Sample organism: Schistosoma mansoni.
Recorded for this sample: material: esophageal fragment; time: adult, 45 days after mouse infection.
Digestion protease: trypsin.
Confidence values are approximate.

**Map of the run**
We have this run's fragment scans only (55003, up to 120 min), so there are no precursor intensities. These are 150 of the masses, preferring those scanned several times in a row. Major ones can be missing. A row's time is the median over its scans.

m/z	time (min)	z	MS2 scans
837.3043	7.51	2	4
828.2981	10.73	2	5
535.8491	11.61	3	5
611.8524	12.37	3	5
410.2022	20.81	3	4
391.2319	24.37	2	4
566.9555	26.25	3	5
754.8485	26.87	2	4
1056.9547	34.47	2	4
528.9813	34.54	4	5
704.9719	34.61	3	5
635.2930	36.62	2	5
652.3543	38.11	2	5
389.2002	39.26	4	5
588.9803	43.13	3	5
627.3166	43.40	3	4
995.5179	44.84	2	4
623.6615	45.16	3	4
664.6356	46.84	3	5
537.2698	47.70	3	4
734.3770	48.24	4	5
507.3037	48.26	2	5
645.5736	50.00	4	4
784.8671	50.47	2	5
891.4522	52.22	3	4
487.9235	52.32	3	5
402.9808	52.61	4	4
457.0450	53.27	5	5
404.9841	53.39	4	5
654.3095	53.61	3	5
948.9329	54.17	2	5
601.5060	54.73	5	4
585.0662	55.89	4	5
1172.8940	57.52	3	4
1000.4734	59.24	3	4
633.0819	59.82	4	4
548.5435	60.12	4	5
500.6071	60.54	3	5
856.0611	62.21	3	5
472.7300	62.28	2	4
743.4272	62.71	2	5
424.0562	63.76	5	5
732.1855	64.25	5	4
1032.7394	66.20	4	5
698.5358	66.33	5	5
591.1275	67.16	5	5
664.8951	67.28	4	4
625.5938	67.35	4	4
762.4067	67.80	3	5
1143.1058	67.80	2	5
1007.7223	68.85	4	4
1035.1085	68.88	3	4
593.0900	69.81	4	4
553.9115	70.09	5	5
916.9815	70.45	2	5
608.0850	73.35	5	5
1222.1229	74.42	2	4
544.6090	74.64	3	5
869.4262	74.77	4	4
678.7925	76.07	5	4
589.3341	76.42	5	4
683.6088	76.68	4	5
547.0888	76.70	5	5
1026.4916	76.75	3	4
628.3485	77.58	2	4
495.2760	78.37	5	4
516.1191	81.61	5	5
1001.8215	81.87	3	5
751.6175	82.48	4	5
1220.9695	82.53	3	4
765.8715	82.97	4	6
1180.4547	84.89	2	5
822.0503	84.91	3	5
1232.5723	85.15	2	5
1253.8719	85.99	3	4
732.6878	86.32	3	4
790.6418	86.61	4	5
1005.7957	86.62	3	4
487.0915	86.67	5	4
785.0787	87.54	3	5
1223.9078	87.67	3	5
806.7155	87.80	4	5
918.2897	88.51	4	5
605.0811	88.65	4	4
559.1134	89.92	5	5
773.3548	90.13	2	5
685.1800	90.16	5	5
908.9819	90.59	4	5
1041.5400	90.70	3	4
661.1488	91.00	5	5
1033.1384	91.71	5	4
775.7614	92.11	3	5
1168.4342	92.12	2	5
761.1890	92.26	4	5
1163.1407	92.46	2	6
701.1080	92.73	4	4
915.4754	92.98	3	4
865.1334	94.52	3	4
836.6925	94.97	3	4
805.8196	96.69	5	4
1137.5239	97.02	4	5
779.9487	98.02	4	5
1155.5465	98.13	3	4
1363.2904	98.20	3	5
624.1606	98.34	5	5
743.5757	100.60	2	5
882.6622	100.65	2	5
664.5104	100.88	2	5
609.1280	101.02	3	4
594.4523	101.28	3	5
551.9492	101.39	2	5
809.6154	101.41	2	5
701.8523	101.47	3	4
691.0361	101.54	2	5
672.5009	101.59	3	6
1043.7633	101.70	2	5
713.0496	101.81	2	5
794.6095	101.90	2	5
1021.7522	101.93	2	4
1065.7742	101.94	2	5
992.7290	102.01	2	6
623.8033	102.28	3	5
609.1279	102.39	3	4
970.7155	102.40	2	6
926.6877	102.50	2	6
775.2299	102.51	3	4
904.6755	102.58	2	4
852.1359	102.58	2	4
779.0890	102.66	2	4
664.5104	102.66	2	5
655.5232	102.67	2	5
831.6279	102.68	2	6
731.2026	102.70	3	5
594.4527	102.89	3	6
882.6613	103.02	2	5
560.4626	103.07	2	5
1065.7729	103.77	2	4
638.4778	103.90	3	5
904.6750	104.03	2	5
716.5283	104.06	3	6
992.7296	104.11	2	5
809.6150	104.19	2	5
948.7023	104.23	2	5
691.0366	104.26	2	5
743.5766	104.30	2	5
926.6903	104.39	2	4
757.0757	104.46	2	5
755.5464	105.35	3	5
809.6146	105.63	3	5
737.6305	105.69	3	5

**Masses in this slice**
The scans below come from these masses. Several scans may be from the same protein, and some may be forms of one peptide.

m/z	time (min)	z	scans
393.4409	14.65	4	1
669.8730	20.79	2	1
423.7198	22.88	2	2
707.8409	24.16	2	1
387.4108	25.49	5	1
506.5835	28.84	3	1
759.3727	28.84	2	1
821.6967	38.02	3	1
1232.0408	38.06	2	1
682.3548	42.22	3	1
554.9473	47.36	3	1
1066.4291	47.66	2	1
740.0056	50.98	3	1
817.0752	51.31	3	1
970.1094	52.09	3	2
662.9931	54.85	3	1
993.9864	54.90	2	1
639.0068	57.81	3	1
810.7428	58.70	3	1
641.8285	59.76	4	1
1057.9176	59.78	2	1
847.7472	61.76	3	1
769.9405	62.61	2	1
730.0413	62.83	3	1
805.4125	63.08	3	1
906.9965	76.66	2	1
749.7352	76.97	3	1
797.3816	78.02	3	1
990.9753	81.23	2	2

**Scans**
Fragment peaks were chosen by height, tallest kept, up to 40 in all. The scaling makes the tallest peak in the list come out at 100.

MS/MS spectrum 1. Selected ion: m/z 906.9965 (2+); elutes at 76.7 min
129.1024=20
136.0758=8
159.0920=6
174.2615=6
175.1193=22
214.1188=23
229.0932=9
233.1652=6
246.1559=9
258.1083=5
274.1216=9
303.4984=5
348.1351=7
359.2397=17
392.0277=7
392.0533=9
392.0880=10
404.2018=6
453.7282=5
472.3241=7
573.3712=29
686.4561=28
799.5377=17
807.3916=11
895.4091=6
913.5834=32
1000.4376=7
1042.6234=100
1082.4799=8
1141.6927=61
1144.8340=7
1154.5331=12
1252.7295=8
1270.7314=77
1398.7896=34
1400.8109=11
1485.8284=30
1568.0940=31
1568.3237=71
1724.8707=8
Hits:
#1 VNNSQEVENLITLLAR (99%)
Peak identities:
175.1193: y1
214.1188: b2
229.0932: internal NN
246.1559: y2
258.1083: internal QE
359.2397: y3
472.3241: y4
573.3712: y5
686.4561: y6
799.5377: y7
913.5834: y8
1042.6234: y9
1141.6927: y10
1252.7295: y11-H2O
1270.7314: y11
1398.7896: y12
1485.8284: y13

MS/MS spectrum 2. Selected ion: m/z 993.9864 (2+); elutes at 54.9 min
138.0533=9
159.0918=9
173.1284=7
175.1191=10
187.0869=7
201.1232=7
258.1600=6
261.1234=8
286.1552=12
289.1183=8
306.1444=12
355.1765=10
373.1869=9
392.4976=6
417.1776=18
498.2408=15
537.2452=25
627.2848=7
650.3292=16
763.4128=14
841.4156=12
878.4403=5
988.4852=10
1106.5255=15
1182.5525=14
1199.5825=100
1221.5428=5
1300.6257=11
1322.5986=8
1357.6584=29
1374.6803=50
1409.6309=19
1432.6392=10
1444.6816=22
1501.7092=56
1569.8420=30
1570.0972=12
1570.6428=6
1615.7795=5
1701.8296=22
Hits:
#1 VWSLGSGTPNFTLEGHER (99%)
Peak identities:
159.0918: Imm-W
173.1284: internal SL-CO
175.1191: y1
201.1232: internal SL
258.1600: a2
286.1552: b2
355.1765: b3-H2O
373.1869: b3
498.2408: y4
627.2848: y5
841.4156: y7
988.4852: y8
1182.5525: y10-NH3
1199.5825: y10
1300.6257: y11
1357.6584: y12
1444.6816: y13
1501.7092: y14
1701.8296: y16

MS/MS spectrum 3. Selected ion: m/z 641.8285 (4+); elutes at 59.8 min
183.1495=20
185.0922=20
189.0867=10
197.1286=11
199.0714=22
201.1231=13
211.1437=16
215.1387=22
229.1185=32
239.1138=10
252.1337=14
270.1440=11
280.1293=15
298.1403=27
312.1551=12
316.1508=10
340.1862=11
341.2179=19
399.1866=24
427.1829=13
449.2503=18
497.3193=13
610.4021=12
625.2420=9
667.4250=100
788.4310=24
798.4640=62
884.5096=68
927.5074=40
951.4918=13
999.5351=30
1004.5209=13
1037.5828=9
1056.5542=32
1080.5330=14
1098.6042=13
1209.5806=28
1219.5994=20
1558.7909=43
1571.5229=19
Hits:
#1 ESVELPLTHPELYEEMGIRPPK (90%)
Peak identities:
183.1495: internal LP-CO
189.0867: a2
197.1286: internal LT-H2O
199.0714: b2-H2O
201.1231: internal VE-CO
211.1437: internal LP
215.1387: internal LT
229.1185: internal VE
239.1138: internal TH
298.1403: b3-H2O
316.1508: b3
340.1862: internal ELP
341.2179: y3
427.1829: b4-H2O
449.2503: internal PLTH
497.3193: y4
610.4021: y5
667.4250: y6
798.4640: y7
927.5074: y8
1056.5542: y9
1558.7909: y13
Likely interfering peptide: SPVDPIEDLGLK [z=2] - b2 185.0922, b4 399.1866, y8 884.5096, y9 999.5351, y10 1098.6042

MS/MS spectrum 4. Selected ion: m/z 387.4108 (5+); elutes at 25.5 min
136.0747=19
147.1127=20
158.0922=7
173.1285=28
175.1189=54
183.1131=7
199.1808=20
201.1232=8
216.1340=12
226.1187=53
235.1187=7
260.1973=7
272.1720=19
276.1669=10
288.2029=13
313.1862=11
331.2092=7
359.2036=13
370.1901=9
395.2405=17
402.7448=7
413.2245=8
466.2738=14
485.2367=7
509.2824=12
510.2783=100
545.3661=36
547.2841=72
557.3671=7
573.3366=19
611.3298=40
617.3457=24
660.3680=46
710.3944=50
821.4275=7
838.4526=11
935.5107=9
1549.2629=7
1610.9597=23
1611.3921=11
Hits:
#1 SKGPDSANKLPQVTPHTR (99%)
Peak identities:
158.0922: y1-NH3
175.1189: y1
216.1340: b2
276.1669: y2
413.2245: y3
485.2367: b5
510.2783: y4
611.3298: y5
710.3944: y6
821.4275: y7-NH3
838.4526: y7
935.5107: y8

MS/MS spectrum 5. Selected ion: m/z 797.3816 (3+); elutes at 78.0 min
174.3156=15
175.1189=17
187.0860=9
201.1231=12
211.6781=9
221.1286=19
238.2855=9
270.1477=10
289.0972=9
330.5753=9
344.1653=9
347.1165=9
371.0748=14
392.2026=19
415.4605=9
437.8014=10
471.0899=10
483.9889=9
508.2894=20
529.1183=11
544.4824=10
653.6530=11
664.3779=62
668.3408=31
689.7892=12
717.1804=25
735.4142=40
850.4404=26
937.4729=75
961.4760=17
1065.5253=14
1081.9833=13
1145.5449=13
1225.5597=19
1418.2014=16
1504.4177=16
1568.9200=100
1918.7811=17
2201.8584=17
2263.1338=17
Hits:
#1 TFGQGLEFVWC[+57.0215]QSDAGVYAVR (90%)
Peak identities:
175.1189: y1
221.1286: a2
508.2894: y4
664.3779: y6
735.4142: y7
850.4404: y8
937.4729: y9
961.4760: b9-H2O
1065.5253: y10
1225.5597: y11

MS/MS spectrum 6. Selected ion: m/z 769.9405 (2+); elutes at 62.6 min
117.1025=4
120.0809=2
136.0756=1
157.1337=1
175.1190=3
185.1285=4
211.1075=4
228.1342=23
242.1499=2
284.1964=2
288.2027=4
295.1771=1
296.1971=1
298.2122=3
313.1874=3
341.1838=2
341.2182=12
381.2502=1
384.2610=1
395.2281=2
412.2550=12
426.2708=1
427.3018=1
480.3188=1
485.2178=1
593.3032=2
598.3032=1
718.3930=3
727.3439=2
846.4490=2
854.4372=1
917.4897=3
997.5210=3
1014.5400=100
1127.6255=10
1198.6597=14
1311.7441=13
Hits:
#1 VQIAIPAQGMIELR (99%)
Peak identities:
157.1337: internal IA-CO
175.1190: y1
185.1285: internal IA
211.1075: b2-NH3
228.1342: b2
242.1499: internal QI
288.2027: y2
298.2122: internal IAI
313.1874: internal QIA
341.2182: b3
384.2610: a4
395.2281: b4-NH3
412.2550: b4
426.2708: internal QIAI
485.2178: internal PAQGM
598.3032: internal PAQGMI
718.3930: y6
846.4490: y7
917.4897: y8
997.5210: y9-NH3
1014.5400: y9
1127.6255: y10
1198.6597: y11
1311.7441: y12

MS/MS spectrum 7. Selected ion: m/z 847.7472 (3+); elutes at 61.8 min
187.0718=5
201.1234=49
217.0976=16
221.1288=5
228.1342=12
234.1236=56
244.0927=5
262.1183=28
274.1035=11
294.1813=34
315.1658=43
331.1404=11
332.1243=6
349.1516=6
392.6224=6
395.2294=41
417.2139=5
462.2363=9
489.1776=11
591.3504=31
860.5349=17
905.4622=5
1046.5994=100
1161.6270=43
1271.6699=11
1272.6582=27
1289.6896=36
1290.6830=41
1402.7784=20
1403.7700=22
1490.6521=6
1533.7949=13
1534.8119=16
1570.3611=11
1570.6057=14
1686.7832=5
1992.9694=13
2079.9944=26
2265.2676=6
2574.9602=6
Hits:
#1 SLNFSGEGSEMIQDGERLPVTFK (99%)
Peak identities:
187.0718: internal GE
201.1234: b2
228.1342: internal LN
234.1236: internal NF-CO
244.0927: internal QD
262.1183: internal NF
274.1035: internal SGE
294.1813: y2
315.1658: b3
331.1404: internal NFS-H2O
349.1516: internal NFS
395.2294: y3
462.2363: b4
591.3504: y5
860.5349: y7
1046.5994: y9
1161.6270: y10
1271.6699: y11-H2O
1272.6582: y11-NH3
1289.6896: y11
1290.6830: y11 13C
1402.7784: y12
1403.7700: y12 13C
1992.9694: y18
2079.9944: y19

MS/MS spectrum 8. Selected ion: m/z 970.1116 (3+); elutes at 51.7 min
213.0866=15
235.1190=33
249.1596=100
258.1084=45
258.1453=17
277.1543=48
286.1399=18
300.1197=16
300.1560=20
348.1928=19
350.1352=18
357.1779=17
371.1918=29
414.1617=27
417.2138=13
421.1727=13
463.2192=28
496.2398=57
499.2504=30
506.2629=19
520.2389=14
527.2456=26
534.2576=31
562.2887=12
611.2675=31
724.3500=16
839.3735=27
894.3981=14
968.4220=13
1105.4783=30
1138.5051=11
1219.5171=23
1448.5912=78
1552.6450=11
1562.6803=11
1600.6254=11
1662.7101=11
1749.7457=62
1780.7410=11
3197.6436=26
Hits:
#1 YLADAVPDSNLSTINN[+0.9840]NHEDIDGYEK (55%)
#2 YLADAVPDSNLSTIN[+0.9840]NNHEDIDGYEK (40%)
The doubt is over which residue is modified.
Peak identities for the first candidate:
213.0866: internal PD
249.1596: a2
258.1084: internal ADA
258.1453: y2-H2O
277.1543: b2
286.1399: internal DAV
300.1197: internal PDS
300.1560: internal LAD
348.1928: b3
350.1352: internal GYE
357.1779: internal ADAV
371.1918: internal LADA
414.1617: internal PDSN
463.2192: b4
496.2398: y4
506.2629: a5
527.2456: internal PDSNL
534.2576: b5
611.2675: y5
724.3500: y6
839.3735: y7
968.4220: y8
1105.4783: y9
1138.5051: y20++
1219.5171: y10
1448.5912: y12
1662.7101: y14
1749.7457: y15

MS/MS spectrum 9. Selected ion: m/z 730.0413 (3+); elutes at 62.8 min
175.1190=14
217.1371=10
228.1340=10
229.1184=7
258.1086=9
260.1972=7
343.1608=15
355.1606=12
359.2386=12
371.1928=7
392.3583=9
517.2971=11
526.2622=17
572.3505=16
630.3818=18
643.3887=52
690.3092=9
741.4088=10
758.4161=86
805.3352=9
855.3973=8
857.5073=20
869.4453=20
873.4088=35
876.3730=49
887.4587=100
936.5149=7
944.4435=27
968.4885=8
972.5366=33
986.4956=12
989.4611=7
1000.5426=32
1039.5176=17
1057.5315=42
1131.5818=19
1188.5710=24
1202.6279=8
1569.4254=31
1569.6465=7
Hits:
#1 APQETYADIGGLDVQIQEIK (90%)
Peak identities:
260.1972: y2
517.2971: y4
630.3818: y5
690.3092: b6
741.4088: y6-NH3
857.5073: y7
876.3730: b8
972.5366: y8
989.4611: b9

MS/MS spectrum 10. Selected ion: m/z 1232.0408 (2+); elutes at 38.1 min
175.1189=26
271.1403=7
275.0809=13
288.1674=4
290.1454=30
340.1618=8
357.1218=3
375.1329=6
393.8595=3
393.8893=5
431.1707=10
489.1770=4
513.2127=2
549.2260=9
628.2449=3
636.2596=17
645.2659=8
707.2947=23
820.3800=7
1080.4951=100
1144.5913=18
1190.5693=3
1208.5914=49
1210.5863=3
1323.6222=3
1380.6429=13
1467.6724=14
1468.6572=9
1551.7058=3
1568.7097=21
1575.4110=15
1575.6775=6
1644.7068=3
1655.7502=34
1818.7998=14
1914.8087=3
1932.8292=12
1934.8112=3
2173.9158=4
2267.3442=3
Hits:
#1 GVNC[+57.0215]VDYSTSGDKPYLASGSDDR (99%)
Peak identities:
175.1189: y1
271.1403: b3
275.0809: internal NC[+57.0215]
290.1454: y2
375.1329: internal C[+57.0215]VD
431.1707: b4
489.1770: internal NC[+57.0215]VD
513.2127: b5-NH3
549.2260: y5
628.2449: b6-NH3
636.2596: y6
645.2659: b6
707.2947: y7
820.3800: y8
1080.4951: y10
1190.5693: y11-H2O
1208.5914: y11
1323.6222: y12
1380.6429: y13
1467.6724: y14
1568.7097: y15
1655.7502: y16
1818.7998: y17
2173.9158: b21

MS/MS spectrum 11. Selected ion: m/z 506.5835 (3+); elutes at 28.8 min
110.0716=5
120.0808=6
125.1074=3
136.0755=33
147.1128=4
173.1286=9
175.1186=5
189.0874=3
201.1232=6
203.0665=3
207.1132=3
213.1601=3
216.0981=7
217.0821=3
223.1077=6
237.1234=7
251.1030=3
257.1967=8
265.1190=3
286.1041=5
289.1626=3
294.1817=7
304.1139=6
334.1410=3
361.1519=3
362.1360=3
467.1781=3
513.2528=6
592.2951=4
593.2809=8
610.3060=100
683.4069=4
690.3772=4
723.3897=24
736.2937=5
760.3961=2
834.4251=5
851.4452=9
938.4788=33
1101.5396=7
Hits:
#1 LSDTYSQLPSHNR (99%)
Peak identities:
110.0716: Imm-H
136.0755: Imm-Y
173.1286: a2
175.1186: y1
189.0874: internal DT-CO
201.1232: b2
203.0665: internal SD
216.0981: internal SQ
217.0821: internal DT
223.1077: internal YS-CO
237.1234: internal TY-CO
251.1030: internal YS
265.1190: internal TY
286.1041: internal SDT-H2O
289.1626: y2
304.1139: internal SDT
467.1781: internal SDTY
513.2528: y4
592.2951: y5-H2O
593.2809: y5-NH3
610.3060: y5
723.3897: y6
834.4251: y7-NH3
851.4452: y7
938.4788: y8
1101.5396: y9

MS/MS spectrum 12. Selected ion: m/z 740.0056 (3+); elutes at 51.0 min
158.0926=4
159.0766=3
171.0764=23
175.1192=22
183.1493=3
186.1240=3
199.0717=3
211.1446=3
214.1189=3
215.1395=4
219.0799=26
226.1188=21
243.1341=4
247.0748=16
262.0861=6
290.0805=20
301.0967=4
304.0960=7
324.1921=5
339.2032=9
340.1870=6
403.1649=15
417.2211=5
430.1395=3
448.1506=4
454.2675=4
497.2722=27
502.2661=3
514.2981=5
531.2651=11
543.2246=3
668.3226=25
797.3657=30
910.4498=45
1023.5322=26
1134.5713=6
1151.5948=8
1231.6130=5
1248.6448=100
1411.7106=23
Hits:
#1 DMGTC[+57.0215]EIYPQIIEHNANGR (99%)
Peak identities:
158.0926: y1-NH3
159.0766: internal GT
175.1192: y1
215.1395: internal EI-CO
219.0799: a2
226.1188: internal PQ
243.1341: internal EI
247.0748: b2
262.0861: internal TC[+57.0215]
290.0805: internal C[+57.0215]E
304.0960: b3
339.2032: internal PQI
403.1649: internal C[+57.0215]EI
417.2211: y4
448.1506: internal GTC[+57.0215]E
502.2661: internal IYPQ
531.2651: y5
668.3226: y6
797.3657: y7
910.4498: y8
1023.5322: y9
1134.5713: y10-NH3
1151.5948: y10
1231.6130: y11-NH3
1248.6448: y11
1411.7106: y12

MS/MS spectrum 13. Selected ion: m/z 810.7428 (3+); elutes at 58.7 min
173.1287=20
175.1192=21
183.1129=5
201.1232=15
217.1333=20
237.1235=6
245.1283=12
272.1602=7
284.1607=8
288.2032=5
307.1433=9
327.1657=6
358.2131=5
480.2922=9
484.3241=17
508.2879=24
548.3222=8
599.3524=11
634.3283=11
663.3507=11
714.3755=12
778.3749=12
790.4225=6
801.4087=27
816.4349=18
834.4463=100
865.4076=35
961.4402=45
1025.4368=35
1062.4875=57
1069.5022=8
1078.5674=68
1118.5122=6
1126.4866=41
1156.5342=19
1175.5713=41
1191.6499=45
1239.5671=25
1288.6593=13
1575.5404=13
Hits:
#1 SIAVHPTQPFILTC[+57.0215]SDDM[+15.9949]LIR (99%)
Peak identities:
173.1287: a2
175.1192: y1
183.1129: b2-H2O
201.1232: b2
217.1333: internal PF-CO
245.1283: internal PF
272.1602: b3
288.2032: y2
327.1657: internal PTQ
358.2131: internal PFI
480.2922: a5
484.3241: y4-CH4SO
508.2879: b5
548.3222: y4
599.3524: y5-CH4SO
663.3507: y5
714.3755: y6-CH4SO
778.3749: y6
801.4087: y7-CH4SO
816.4349: b8-H2O
834.4463: b8
865.4076: y7
961.4402: y8-CH4SO
1025.4368: y8
1062.4875: y9-CH4SO
1078.5674: b10
1126.4866: y9
1175.5713: y10-CH4SO
1191.6499: b11
1239.5671: y10
1288.6593: y11-CH4SO

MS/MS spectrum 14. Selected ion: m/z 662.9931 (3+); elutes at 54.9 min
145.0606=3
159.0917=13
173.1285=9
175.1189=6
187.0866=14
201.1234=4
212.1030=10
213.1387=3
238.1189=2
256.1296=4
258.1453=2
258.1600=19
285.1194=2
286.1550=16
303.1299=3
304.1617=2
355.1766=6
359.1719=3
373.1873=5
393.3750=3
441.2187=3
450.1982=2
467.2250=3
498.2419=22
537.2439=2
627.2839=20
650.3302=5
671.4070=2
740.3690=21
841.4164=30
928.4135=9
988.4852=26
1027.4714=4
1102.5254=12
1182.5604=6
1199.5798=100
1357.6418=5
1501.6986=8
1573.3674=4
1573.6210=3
The same neutral mass as scan 2, at another charge and at about the same time. Recurring here: that scan's y1, y4, y5, y7, y8, y10, y12 and y14.
Hits:
#1 VWSLGSGTPNFTLEGHER (99%)
Peak identities:
145.0606: internal GS
159.0917: Imm-W
173.1285: internal SL-CO
175.1189: y1
201.1234: internal SL
212.1030: internal PN
238.1189: internal GTP-H2O
256.1296: internal GTP
258.1453: internal SLG
258.1600: a2
286.1550: b2
303.1299: internal GSGT
304.1617: y2
355.1766: b3-H2O
359.1719: internal PNF
373.1873: b3
441.2187: y3
498.2419: y4
627.2839: y5
740.3690: y6
841.4164: y7
988.4852: y8
1102.5254: y9
1182.5604: y10-NH3
1199.5798: y10
1357.6418: y12
1501.6986: y14

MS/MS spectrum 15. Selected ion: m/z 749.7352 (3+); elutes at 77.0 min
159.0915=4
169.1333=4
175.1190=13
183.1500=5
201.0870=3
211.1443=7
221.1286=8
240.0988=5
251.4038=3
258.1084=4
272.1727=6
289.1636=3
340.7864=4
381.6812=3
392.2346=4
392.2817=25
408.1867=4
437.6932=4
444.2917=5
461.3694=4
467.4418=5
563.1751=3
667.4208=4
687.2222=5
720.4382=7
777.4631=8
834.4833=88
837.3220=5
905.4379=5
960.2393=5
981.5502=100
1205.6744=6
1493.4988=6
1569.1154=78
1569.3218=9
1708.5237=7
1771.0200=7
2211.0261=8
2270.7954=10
Hits:
#1 TFKLDYGAEQIFGGYLLGVR (90%)
Peak identities:
175.1190: y1
201.0870: internal AE
221.1286: a2
240.0988: internal EQ-H2O
258.1084: internal EQ
444.2917: y4
720.4382: y6
777.4631: y7
834.4833: y8
981.5502: y9
1205.6744: y11-NH3

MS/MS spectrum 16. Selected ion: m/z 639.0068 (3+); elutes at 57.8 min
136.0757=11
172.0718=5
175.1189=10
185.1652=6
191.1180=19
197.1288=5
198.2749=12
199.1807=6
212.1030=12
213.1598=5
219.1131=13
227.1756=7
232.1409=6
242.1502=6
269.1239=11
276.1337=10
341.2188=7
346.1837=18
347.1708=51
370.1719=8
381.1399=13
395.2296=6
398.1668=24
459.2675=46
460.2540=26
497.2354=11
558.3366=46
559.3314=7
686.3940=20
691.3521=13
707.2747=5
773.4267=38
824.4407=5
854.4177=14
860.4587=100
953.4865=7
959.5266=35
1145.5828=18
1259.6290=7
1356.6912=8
Hits:
#1 AFQLVPNGEVSSQVLNGR (99%)
Peak identities:
172.0718: internal NG
175.1189: y1
185.1652: internal LV-CO
191.1180: a2
197.1288: internal VP
212.1030: internal PN
213.1598: internal LV
219.1131: b2
232.1409: y2
242.1502: internal QL
269.1239: internal PNG
276.1337: internal FQ
341.2188: internal QLV
346.1837: y3
347.1708: b3
398.1668: internal PNGE
459.2675: y4
460.2540: b4
497.2354: internal PNGEV
558.3366: y5
686.3940: y6
773.4267: y7
860.4587: y8
959.5266: y9
1145.5828: y11
1259.6290: y12
1356.6912: y13

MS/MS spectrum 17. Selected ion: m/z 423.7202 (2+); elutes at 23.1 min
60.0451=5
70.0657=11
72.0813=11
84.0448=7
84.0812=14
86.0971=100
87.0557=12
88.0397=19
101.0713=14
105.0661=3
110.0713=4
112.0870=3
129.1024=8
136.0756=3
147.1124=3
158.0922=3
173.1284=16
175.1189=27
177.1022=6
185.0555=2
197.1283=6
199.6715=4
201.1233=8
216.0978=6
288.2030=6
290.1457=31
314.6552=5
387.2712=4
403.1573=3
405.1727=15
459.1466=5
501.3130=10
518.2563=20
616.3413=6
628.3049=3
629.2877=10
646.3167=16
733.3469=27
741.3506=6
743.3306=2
Hits:
#1 LSQLDDR (99%)
Peak identities:
60.0451: Imm-S
84.0448: Imm-Q-NH3
86.0971: Imm-L/I
88.0397: Imm-D
101.0713: Imm-Q
112.0870: Imm-R-NH3
158.0922: y1-NH3
173.1284: a2
175.1189: y1
201.1233: b2
216.0978: internal SQ
290.1457: y2
314.6552: y5-H2O++
405.1727: y3
518.2563: y4
628.3049: y5-H2O
629.2877: y5-NH3
646.3167: y5
733.3469: y6
Likely interfering peptide: NDDNVLR [z=2] - y2 288.2030, y3 387.2712, b4 459.1466, y4 501.3130, y5 616.3413

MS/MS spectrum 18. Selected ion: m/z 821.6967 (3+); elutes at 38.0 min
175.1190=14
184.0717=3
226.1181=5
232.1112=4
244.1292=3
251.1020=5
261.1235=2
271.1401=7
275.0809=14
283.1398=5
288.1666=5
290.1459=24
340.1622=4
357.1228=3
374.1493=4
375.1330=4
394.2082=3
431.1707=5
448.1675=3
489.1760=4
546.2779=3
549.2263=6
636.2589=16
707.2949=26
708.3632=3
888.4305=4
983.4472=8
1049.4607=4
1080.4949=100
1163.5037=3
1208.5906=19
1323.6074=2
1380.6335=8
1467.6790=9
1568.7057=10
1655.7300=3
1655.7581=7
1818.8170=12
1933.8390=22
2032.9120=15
Same neutral mass as scan 10, in a different charge state and at about the same time. The peaks in common include scan 10's y10, y11, y12, y13, y14, y15, y16 and y17.
Hits:
#1 GVNC[+57.0215]VDYSTSGDKPYLASGSDDR (99%)
Peak identities:
175.1190: y1
244.1292: internal DK
251.1020: internal YS
261.1235: internal PY
271.1401: b3
275.0809: internal NC[+57.0215]
290.1459: y2
374.1493: internal VNC[+57.0215]
375.1330: internal C[+57.0215]VD
431.1707: b4
489.1760: internal NC[+57.0215]VD
549.2263: y5
636.2589: y6
707.2949: y7
983.4472: y9
1080.4949: y10
1208.5906: y11
1323.6074: y12
1380.6335: y13
1467.6790: y14
1568.7057: y15
1655.7581: y16
1818.8170: y17
1933.8390: y18
2032.9120: y19

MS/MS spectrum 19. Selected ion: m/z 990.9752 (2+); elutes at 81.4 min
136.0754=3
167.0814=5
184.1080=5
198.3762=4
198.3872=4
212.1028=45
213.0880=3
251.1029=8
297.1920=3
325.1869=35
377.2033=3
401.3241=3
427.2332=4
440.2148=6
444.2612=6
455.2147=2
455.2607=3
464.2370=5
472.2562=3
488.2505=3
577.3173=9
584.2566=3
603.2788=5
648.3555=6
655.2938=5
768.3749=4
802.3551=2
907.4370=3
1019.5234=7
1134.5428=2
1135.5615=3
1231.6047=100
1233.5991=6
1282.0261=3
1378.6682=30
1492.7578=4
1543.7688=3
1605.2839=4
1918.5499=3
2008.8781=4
Hits:
#1 DYPNLFPDLEEALSTEK (99%)
Peak identities:
136.0754: Imm-Y
184.1080: internal PN-CO
212.1028: internal PN
213.0880: internal PD
251.1029: a2
325.1869: internal PNL
377.2033: y3
455.2147: internal PDLE
464.2370: y4
472.2562: internal PNLF
488.2505: internal YPNL
577.3173: y5
584.2566: internal PDLEE
603.2788: b5
648.3555: y6
655.2938: internal PDLEEA
1019.5234: y9
1134.5428: y10
1231.6047: y11
1378.6682: y12

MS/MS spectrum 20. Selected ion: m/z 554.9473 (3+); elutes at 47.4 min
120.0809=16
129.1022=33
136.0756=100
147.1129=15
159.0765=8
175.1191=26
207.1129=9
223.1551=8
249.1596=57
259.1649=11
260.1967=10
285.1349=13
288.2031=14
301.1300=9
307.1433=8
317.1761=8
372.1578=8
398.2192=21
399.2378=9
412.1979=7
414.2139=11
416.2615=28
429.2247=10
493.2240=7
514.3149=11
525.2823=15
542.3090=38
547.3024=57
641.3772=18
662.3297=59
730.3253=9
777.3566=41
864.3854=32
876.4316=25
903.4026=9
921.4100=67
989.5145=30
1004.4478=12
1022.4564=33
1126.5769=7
Hits:
#1 KNWIVTGSDDMQLR (99%)
Peak identities:
159.0765: internal TG
175.1191: y1
288.2031: y2
301.1300: internal NW
399.2378: y3-NH3
412.1979: b3-NH3
414.2139: internal NWI
416.2615: y3
429.2247: b3
514.3149: a4
525.2823: b4-NH3
542.3090: b4
547.3024: y4
641.3772: b5
662.3297: y5
777.3566: y6
864.3854: y7
903.4026: y8-H2O
921.4100: y8
1004.4478: y9-H2O
1022.4564: y9

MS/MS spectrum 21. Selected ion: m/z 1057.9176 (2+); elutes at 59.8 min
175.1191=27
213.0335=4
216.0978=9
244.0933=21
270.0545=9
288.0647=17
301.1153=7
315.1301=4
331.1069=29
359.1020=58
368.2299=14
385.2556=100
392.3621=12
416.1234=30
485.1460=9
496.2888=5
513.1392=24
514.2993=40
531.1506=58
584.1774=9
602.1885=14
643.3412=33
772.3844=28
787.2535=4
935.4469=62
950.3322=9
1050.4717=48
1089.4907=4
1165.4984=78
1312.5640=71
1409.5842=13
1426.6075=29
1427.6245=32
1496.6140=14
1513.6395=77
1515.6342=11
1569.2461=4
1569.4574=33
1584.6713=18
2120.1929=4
Hits:
#1 C[+39.9949]SGAGDASNFDDYEEEPLR (75%)
#2 other (25%)
Peak identities:
175.1191: y1
213.0335: b2-H2O
216.0978: internal SGA
244.0933: internal AGD
270.0545: b3-H2O
288.0647: b3
301.1153: internal GAGD
315.1301: internal AGDA
331.1069: a4
359.1020: b4
368.2299: y3-NH3
385.2556: y3
416.1234: b5
496.2888: y4-H2O
513.1392: b6-H2O
514.2993: y4
531.1506: b6
584.1774: b7-H2O
602.1885: b7
643.3412: y5
772.3844: y6
935.4469: y7
950.3322: b10
1050.4717: y8
1165.4984: y9
1312.5640: y10
1409.5842: y11-NH3
1426.6075: y11
1496.6140: y12-NH3
1513.6395: y12
1584.6713: y13

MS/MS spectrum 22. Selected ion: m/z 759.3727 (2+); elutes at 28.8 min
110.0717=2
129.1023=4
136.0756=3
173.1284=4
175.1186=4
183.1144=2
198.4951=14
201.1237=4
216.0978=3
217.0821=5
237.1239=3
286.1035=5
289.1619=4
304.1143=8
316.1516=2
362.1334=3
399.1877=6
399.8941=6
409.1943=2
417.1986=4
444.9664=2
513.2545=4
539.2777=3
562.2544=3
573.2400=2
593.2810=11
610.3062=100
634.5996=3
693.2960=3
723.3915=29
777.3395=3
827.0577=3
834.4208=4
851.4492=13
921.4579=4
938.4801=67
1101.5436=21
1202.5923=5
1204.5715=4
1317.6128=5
Same neutral mass as scan 11, at another charge and at about the same time. The peaks in common include scan 11's y1, y2, y4, y5, y6, y7, y8 and y9.
Hits:
#1 LSDTYSQLPSHNR (99%)
Peak identities:
110.0717: Imm-H
136.0756: Imm-Y
173.1284: a2
175.1186: y1
183.1144: b2-H2O
201.1237: b2
216.0978: internal SQ
217.0821: internal DT
286.1035: internal SDT-H2O
289.1619: y2
304.1143: internal SDT
316.1516: b3
399.1877: b4-H2O
409.1943: y3-NH3
417.1986: b4
513.2545: y4
562.2544: b5-H2O
593.2810: y5-NH3
610.3062: y5
723.3915: y6
777.3395: b7-H2O
834.4208: y7-NH3
851.4492: y7
921.4579: y8-NH3
938.4801: y8
1101.5436: y9
1202.5923: y10
1317.6128: y11

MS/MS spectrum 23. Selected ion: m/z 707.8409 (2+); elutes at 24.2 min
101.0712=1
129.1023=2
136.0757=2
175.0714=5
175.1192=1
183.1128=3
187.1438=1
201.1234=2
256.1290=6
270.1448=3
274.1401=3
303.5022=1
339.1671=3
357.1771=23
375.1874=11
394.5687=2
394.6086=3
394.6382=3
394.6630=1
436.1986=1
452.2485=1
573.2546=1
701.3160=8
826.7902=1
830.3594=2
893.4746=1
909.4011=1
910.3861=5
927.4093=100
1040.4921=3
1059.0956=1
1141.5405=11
Hits:
#1 SSVTIPEQHC[+57.0215]TR (99%)
Peak identities:
101.0712: Imm-Q
175.0714: b2
175.1192: y1
183.1128: internal VT-H2O
201.1234: internal VT
256.1290: b3-H2O
274.1401: b3
357.1771: b4-H2O
375.1874: b4
436.1986: y3
573.2546: y4
701.3160: y5
830.3594: y6
909.4011: y7-H2O
910.3861: y7-NH3
927.4093: y7
1040.4921: y8
1141.5405: y9

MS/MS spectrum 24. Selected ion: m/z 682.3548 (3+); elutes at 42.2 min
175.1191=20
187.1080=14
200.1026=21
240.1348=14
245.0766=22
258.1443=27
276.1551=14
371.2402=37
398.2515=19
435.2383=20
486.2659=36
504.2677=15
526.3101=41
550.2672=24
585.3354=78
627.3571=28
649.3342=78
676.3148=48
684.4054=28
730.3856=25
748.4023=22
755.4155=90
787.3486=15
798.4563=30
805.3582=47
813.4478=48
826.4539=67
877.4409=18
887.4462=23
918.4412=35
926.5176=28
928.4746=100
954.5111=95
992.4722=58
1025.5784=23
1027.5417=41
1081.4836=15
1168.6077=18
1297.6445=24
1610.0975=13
Hits:
#1 RLQQTQAQVDEVVDIM[+15.9949]R (99%)
Peak identities:
175.1191: y1
200.1026: internal QA
245.0766: internal DE
371.2402: y3-CH4SO
398.2515: b3
435.2383: y3
486.2659: y4-CH4SO
526.3101: b4
550.2672: y4
585.3354: y5-CH4SO
627.3571: b5
649.3342: y5
684.4054: y6-CH4SO
730.3856: y6-H2O
748.4023: y6
755.4155: b6
798.4563: a7
813.4478: y7-CH4SO
826.4539: b7
877.4409: y7
926.5176: a8
928.4746: y8-CH4SO
954.5111: b8
992.4722: y8
1027.5417: y9-CH4SO
1168.6077: b10
1297.6445: b11

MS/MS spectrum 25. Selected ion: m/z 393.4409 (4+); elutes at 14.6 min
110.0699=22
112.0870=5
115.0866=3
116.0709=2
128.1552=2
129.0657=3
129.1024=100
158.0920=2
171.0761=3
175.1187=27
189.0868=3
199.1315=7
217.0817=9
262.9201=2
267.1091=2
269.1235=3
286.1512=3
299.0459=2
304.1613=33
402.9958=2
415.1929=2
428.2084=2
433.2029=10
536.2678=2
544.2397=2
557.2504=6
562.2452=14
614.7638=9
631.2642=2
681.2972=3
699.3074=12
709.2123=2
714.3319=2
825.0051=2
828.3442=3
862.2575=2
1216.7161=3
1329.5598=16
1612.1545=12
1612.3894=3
Hits:
#1 LKTDEERHEEER (99%)
Peak identities:
110.0699: Imm-H
112.0870: Imm-R-NH3
158.0920: y1-NH3
175.1187: y1
189.0868: internal TD-CO
217.0817: internal TD
267.1091: internal HE
286.1512: y2-H2O
304.1613: y2
415.1929: y3-H2O
428.2084: y6++
433.2029: y3
544.2397: y4-H2O
557.2504: y8++
562.2452: y4
614.7638: y9++
681.2972: y5-H2O
699.3074: y5
1329.5598: y10

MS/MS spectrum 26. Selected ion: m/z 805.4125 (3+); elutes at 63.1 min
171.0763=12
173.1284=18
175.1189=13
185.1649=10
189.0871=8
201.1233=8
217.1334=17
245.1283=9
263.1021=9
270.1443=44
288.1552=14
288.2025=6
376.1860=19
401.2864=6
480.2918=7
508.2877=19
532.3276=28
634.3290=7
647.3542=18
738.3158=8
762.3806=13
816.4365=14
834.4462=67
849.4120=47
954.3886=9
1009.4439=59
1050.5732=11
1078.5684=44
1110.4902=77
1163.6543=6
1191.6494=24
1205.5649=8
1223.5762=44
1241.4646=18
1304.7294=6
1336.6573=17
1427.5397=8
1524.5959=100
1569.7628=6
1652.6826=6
Against scan 13, the neutral mass is about 15.99 Da lighter. Shared peaks include that scan's b2, b5, b8, b10, b11, y1 and y2. Shifted by that mass: scan 13's y4 to 532.3276, y5 to 647.3542, y6 to 762.3806, y7 to 849.4120, y8 to 1009.4439.
Hits:
#1 SIAVHPTQPFILTC[+57.0215]SDDMLIR (99%)
Peak identities:
173.1284: a2
175.1189: y1
201.1233: b2
217.1334: internal PF-CO
245.1283: internal PF
288.2025: y2
401.2864: y3
480.2918: a5
508.2877: b5
532.3276: y4
647.3542: y5
762.3806: y6
816.4365: b8-H2O
834.4462: b8
849.4120: y7
1009.4439: y8
1050.5732: a10
1078.5684: b10
1110.4902: y9
1163.6543: a11
1191.6494: b11
1205.5649: y10-H2O
1223.5762: y10
1304.7294: b12
1336.6573: y11
Likely interfering peptide: STVIFDVKPWGDDTDMAEMEK [z=3] - b2 189.0871, b3 288.1552, y6 738.3158, y8 954.3886, y11 1241.4646, y12 1427.5397, y13 1524.5959, y14 1652.6826

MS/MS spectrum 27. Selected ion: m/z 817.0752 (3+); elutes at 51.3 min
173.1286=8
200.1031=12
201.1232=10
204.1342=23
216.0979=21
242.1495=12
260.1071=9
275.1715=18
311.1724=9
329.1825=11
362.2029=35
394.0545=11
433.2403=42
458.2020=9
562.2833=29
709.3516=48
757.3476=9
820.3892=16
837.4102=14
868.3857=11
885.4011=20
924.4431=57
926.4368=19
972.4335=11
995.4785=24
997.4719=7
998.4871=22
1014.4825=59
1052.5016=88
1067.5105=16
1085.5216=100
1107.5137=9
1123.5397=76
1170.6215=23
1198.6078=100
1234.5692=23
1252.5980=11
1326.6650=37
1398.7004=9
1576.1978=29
Hits:
#1 LSQLDDRADALQAGASQFEASAGK (90%)
Peak identities:
173.1286: a2
200.1031: internal QA
201.1232: b2
204.1342: y2
216.0979: internal SQ
242.1495: internal QL
275.1715: y3
311.1724: b3-H2O
329.1825: b3
362.2029: y4
433.2403: y5
458.2020: internal DDRA
562.2833: y6
709.3516: y7
820.3892: y8-NH3
837.4102: y8
924.4431: y9
995.4785: y10
1014.4825: b9
1052.5016: y11
1067.5105: b10-H2O
1085.5216: b10
1123.5397: y12
1198.6078: b11
1234.5692: y13-NH3
1326.6650: b12

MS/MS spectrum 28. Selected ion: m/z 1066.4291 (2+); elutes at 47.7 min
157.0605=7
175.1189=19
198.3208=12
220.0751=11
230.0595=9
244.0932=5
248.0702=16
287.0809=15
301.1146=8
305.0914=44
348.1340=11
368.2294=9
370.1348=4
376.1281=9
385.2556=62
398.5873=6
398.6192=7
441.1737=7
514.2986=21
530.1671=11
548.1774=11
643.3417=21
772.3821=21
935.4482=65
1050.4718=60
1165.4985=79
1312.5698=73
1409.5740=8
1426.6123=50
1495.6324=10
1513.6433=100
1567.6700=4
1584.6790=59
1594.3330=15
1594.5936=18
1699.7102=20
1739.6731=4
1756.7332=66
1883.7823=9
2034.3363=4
Hits:
#1 C[+57.0215]SGAGDASNFDDYEEEPLR (99%)
Peak identities:
175.1189: y1
220.0751: a2
230.0595: b2-H2O
244.0932: internal AGD
248.0702: b2
287.0809: b3-H2O
301.1146: internal GAGD
305.0914: b3
348.1340: a4
368.2294: y3-NH3
376.1281: b4
385.2556: y3
514.2986: y4
530.1671: b6-H2O
548.1774: b6
643.3417: y5
772.3821: y6
935.4482: y7
1050.4718: y8
1165.4985: y9
1312.5698: y10
1409.5740: y11-NH3
1426.6123: y11
1495.6324: y12-H2O
1513.6433: y12
1584.6790: y13
1699.7102: y14
1756.7332: y15

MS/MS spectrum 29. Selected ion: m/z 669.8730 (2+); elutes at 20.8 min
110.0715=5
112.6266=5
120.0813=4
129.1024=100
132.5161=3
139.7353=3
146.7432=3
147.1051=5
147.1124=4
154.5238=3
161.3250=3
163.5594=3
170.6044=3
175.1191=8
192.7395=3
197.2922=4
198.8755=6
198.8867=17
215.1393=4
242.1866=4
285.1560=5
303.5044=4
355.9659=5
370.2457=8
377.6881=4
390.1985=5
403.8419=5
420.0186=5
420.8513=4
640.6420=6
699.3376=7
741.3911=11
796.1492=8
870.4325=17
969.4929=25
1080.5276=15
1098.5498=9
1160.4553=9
Hits:
#1 LKQVEHTLNEK (99%)
Peak identities:
110.0715: Imm-H
129.1024: y1-H2O
147.1124: y1
242.1866: b2
370.2457: b3
390.1985: y3
741.3911: y6
870.4325: y7
969.4929: y8
1080.5276: y9-NH3

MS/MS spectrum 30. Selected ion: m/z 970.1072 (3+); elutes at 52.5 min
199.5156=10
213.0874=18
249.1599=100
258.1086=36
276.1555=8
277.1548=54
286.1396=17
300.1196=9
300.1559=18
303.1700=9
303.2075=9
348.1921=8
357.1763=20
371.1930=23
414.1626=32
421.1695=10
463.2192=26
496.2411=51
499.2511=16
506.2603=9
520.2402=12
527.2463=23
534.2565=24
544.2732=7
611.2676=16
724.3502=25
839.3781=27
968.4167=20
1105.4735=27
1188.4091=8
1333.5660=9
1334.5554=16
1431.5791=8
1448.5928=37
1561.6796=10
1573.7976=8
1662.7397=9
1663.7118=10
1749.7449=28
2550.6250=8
Hits:
#1 YLADAVPDSNLSTINNN[+0.9840]HEDIDGYEK (35%)
#2 YLADAVPDSNLSTIN[+0.9840]NNHEDIDGYEK (35%)
#3 YLADAVPDSNLSTINN[+0.9840]NHEDIDGYEK (30%)
The doubt is over which residue is modified.
Peak identities for the first candidate:
213.0874: internal PD
249.1599: a2
258.1086: internal ADA
276.1555: y2
277.1548: b2
286.1396: internal DAV
300.1196: internal PDS
300.1559: internal LAD
348.1921: b3
357.1763: internal ADAV
371.1930: internal LADA
414.1626: internal PDSN
463.2192: b4
496.2411: y4
506.2603: a5
527.2463: internal PDSNL
534.2565: b5
611.2676: y5
724.3502: y6
839.3781: y7
968.4167: y8
1105.4735: y9
1334.5554: y11
1431.5791: y12-NH3
1448.5928: y12
1561.6796: y13
1662.7397: y14
1749.7449: y15

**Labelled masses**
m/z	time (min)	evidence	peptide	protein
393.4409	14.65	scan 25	LKTDEERHEEER	26S protease regulatory subunit, putative (A0A3Q0KT73)
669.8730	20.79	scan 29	LKQVEHTLNEK	cAMP-dependent protein kinase (C7DPD5)
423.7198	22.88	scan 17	LSQLDDR	Synaptobrevin, putative/Pfam:PF00957 (A0A3Q0KKK3)
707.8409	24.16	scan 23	SSVTIPEQHC[+57.0215]TR	PUR-alpha
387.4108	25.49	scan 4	SKGPDSANKLPQVTPHTR	26S protease regulatory subunit, putative (A0A3Q0KT73)
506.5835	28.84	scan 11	LSDTYSQLPSHNR	PUR-alpha
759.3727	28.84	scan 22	LSDTYSQLPSHNR	PUR-alpha
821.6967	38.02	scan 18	GVNC[+57.0215]VDYSTSGDKPYLASGSDDR	Beta'-coat protein (A0A3Q0KCM5)
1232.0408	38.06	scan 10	GVNC[+57.0215]VDYSTSGDKPYLASGSDDR	Beta'-coat protein (A0A3Q0KCM5)
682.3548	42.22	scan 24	RLQQTQAQVDEVVDIM[+15.9949]R	Synaptobrevin, putative/Pfam:PF00957 (A0A3Q0KKK3)
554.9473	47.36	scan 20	KNWIVTGSDDMQLR	Beta'-coat protein (A0A3Q0KCM5)
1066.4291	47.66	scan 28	C[+57.0215]SGAGDASNFDDYEEEPLR	cAMP-dependent protein kinase (C7DPD5)
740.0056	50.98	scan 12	DMGTC[+57.0215]EIYPQIIEHNANGR	Beta'-coat protein (A0A3Q0KCM5)
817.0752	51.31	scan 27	LSQLDDRADALQAGASQFEASAGK	Synaptobrevin, putative/Pfam:PF00957 (A0A3Q0KKK3)
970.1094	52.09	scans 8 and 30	YLADAVPDSNLSTINN[+0.9840]NHEDIDGYEK (site uncertain)	Beta'-coat protein (A0A3Q0KCM5)
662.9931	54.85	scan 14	VWSLGSGTPNFTLEGHER	Beta'-coat protein (A0A3Q0KCM5)
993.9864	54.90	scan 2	VWSLGSGTPNFTLEGHER	Beta'-coat protein (A0A3Q0KCM5)
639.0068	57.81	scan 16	AFQLVPNGEVSSQVLNGR	Beta'-coat protein (A0A3Q0KCM5)
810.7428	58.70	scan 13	SIAVHPTQPFILTC[+57.0215]SDDM[+15.9949]LIR	Beta'-coat protein (A0A3Q0KCM5)
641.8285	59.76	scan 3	ESVELPLTHPELYEEMGIRPPK	26S protease regulatory subunit, putative (A0A3Q0KT73)
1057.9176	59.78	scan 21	C[+39.9949]SGAGDASNFDDYEEEPLR (uncertain)	cAMP-dependent protein kinase (C7DPD5), if the peptide is right
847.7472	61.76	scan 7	SLNFSGEGSEMIQDGERLPVTFK	Beta'-coat protein (A0A3Q0KCM5)
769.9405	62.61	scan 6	VQIAIPAQGMIELR	PUR-alpha
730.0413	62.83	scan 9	APQETYADIGGLDVQIQEIK	26S protease regulatory subunit, putative (A0A3Q0KT73)
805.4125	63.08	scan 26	SIAVHPTQPFILTC[+57.0215]SDDMLIR	Beta'-coat protein (A0A3Q0KCM5)
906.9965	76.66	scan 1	VNNSQEVENLITLLAR	Selenocysteine-specific elongation factor (A0A3Q0KTJ6)
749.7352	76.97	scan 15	TFKLDYGAEQIFGGYLLGVR	Beta'-coat protein (A0A3Q0KCM5)
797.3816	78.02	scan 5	TFGQGLEFVWC[+57.0215]QSDAGVYAVR	Beta'-coat protein (A0A3Q0KCM5)
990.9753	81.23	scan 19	DYPNLFPDLEEALSTEK	Beta'-coat protein (A0A3Q0KCM5)

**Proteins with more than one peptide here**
- Scans 2, 5, 7, 8, 10, 12, 13, 14, 15, 16, 18, 19, 20, 26 and 30: 11 peptides of Beta'-coat protein (A0A3Q0KCM5). These scans cover residues 69-82, 104-124, 169-209, 329-370, 392-412, 429-448, 496-539 and 810-826 of its 1023 residues.
- Scans 3, 4, 9 and 25: 4 peptides of 26S protease regulatory subunit, putative (A0A3Q0KT73). These scans cover residues 36-53, 81-92 and 175-216 of its 436 residues.
- Scans 6, 11, 22 and 23: 3 peptides of PUR-alpha-like protein (PUR-alpha, Q9NGC4). These scans cover residues 76-88, 133-146 and 205-216 of its 267 residues.
- Scans 17, 24 and 27: 3 peptides of Synaptobrevin, putative/Pfam:PF00957 (A0A3Q0KKK3). These scans cover residues 23-39 and 52-75 of its 159 residues.
- Scans 28 and 29: 2 peptides of cAMP-dependent protein kinase (C7DPD5). These scans cover residues 82-92 and 318-336 of its 350 residues. Scan 21 may belong here too.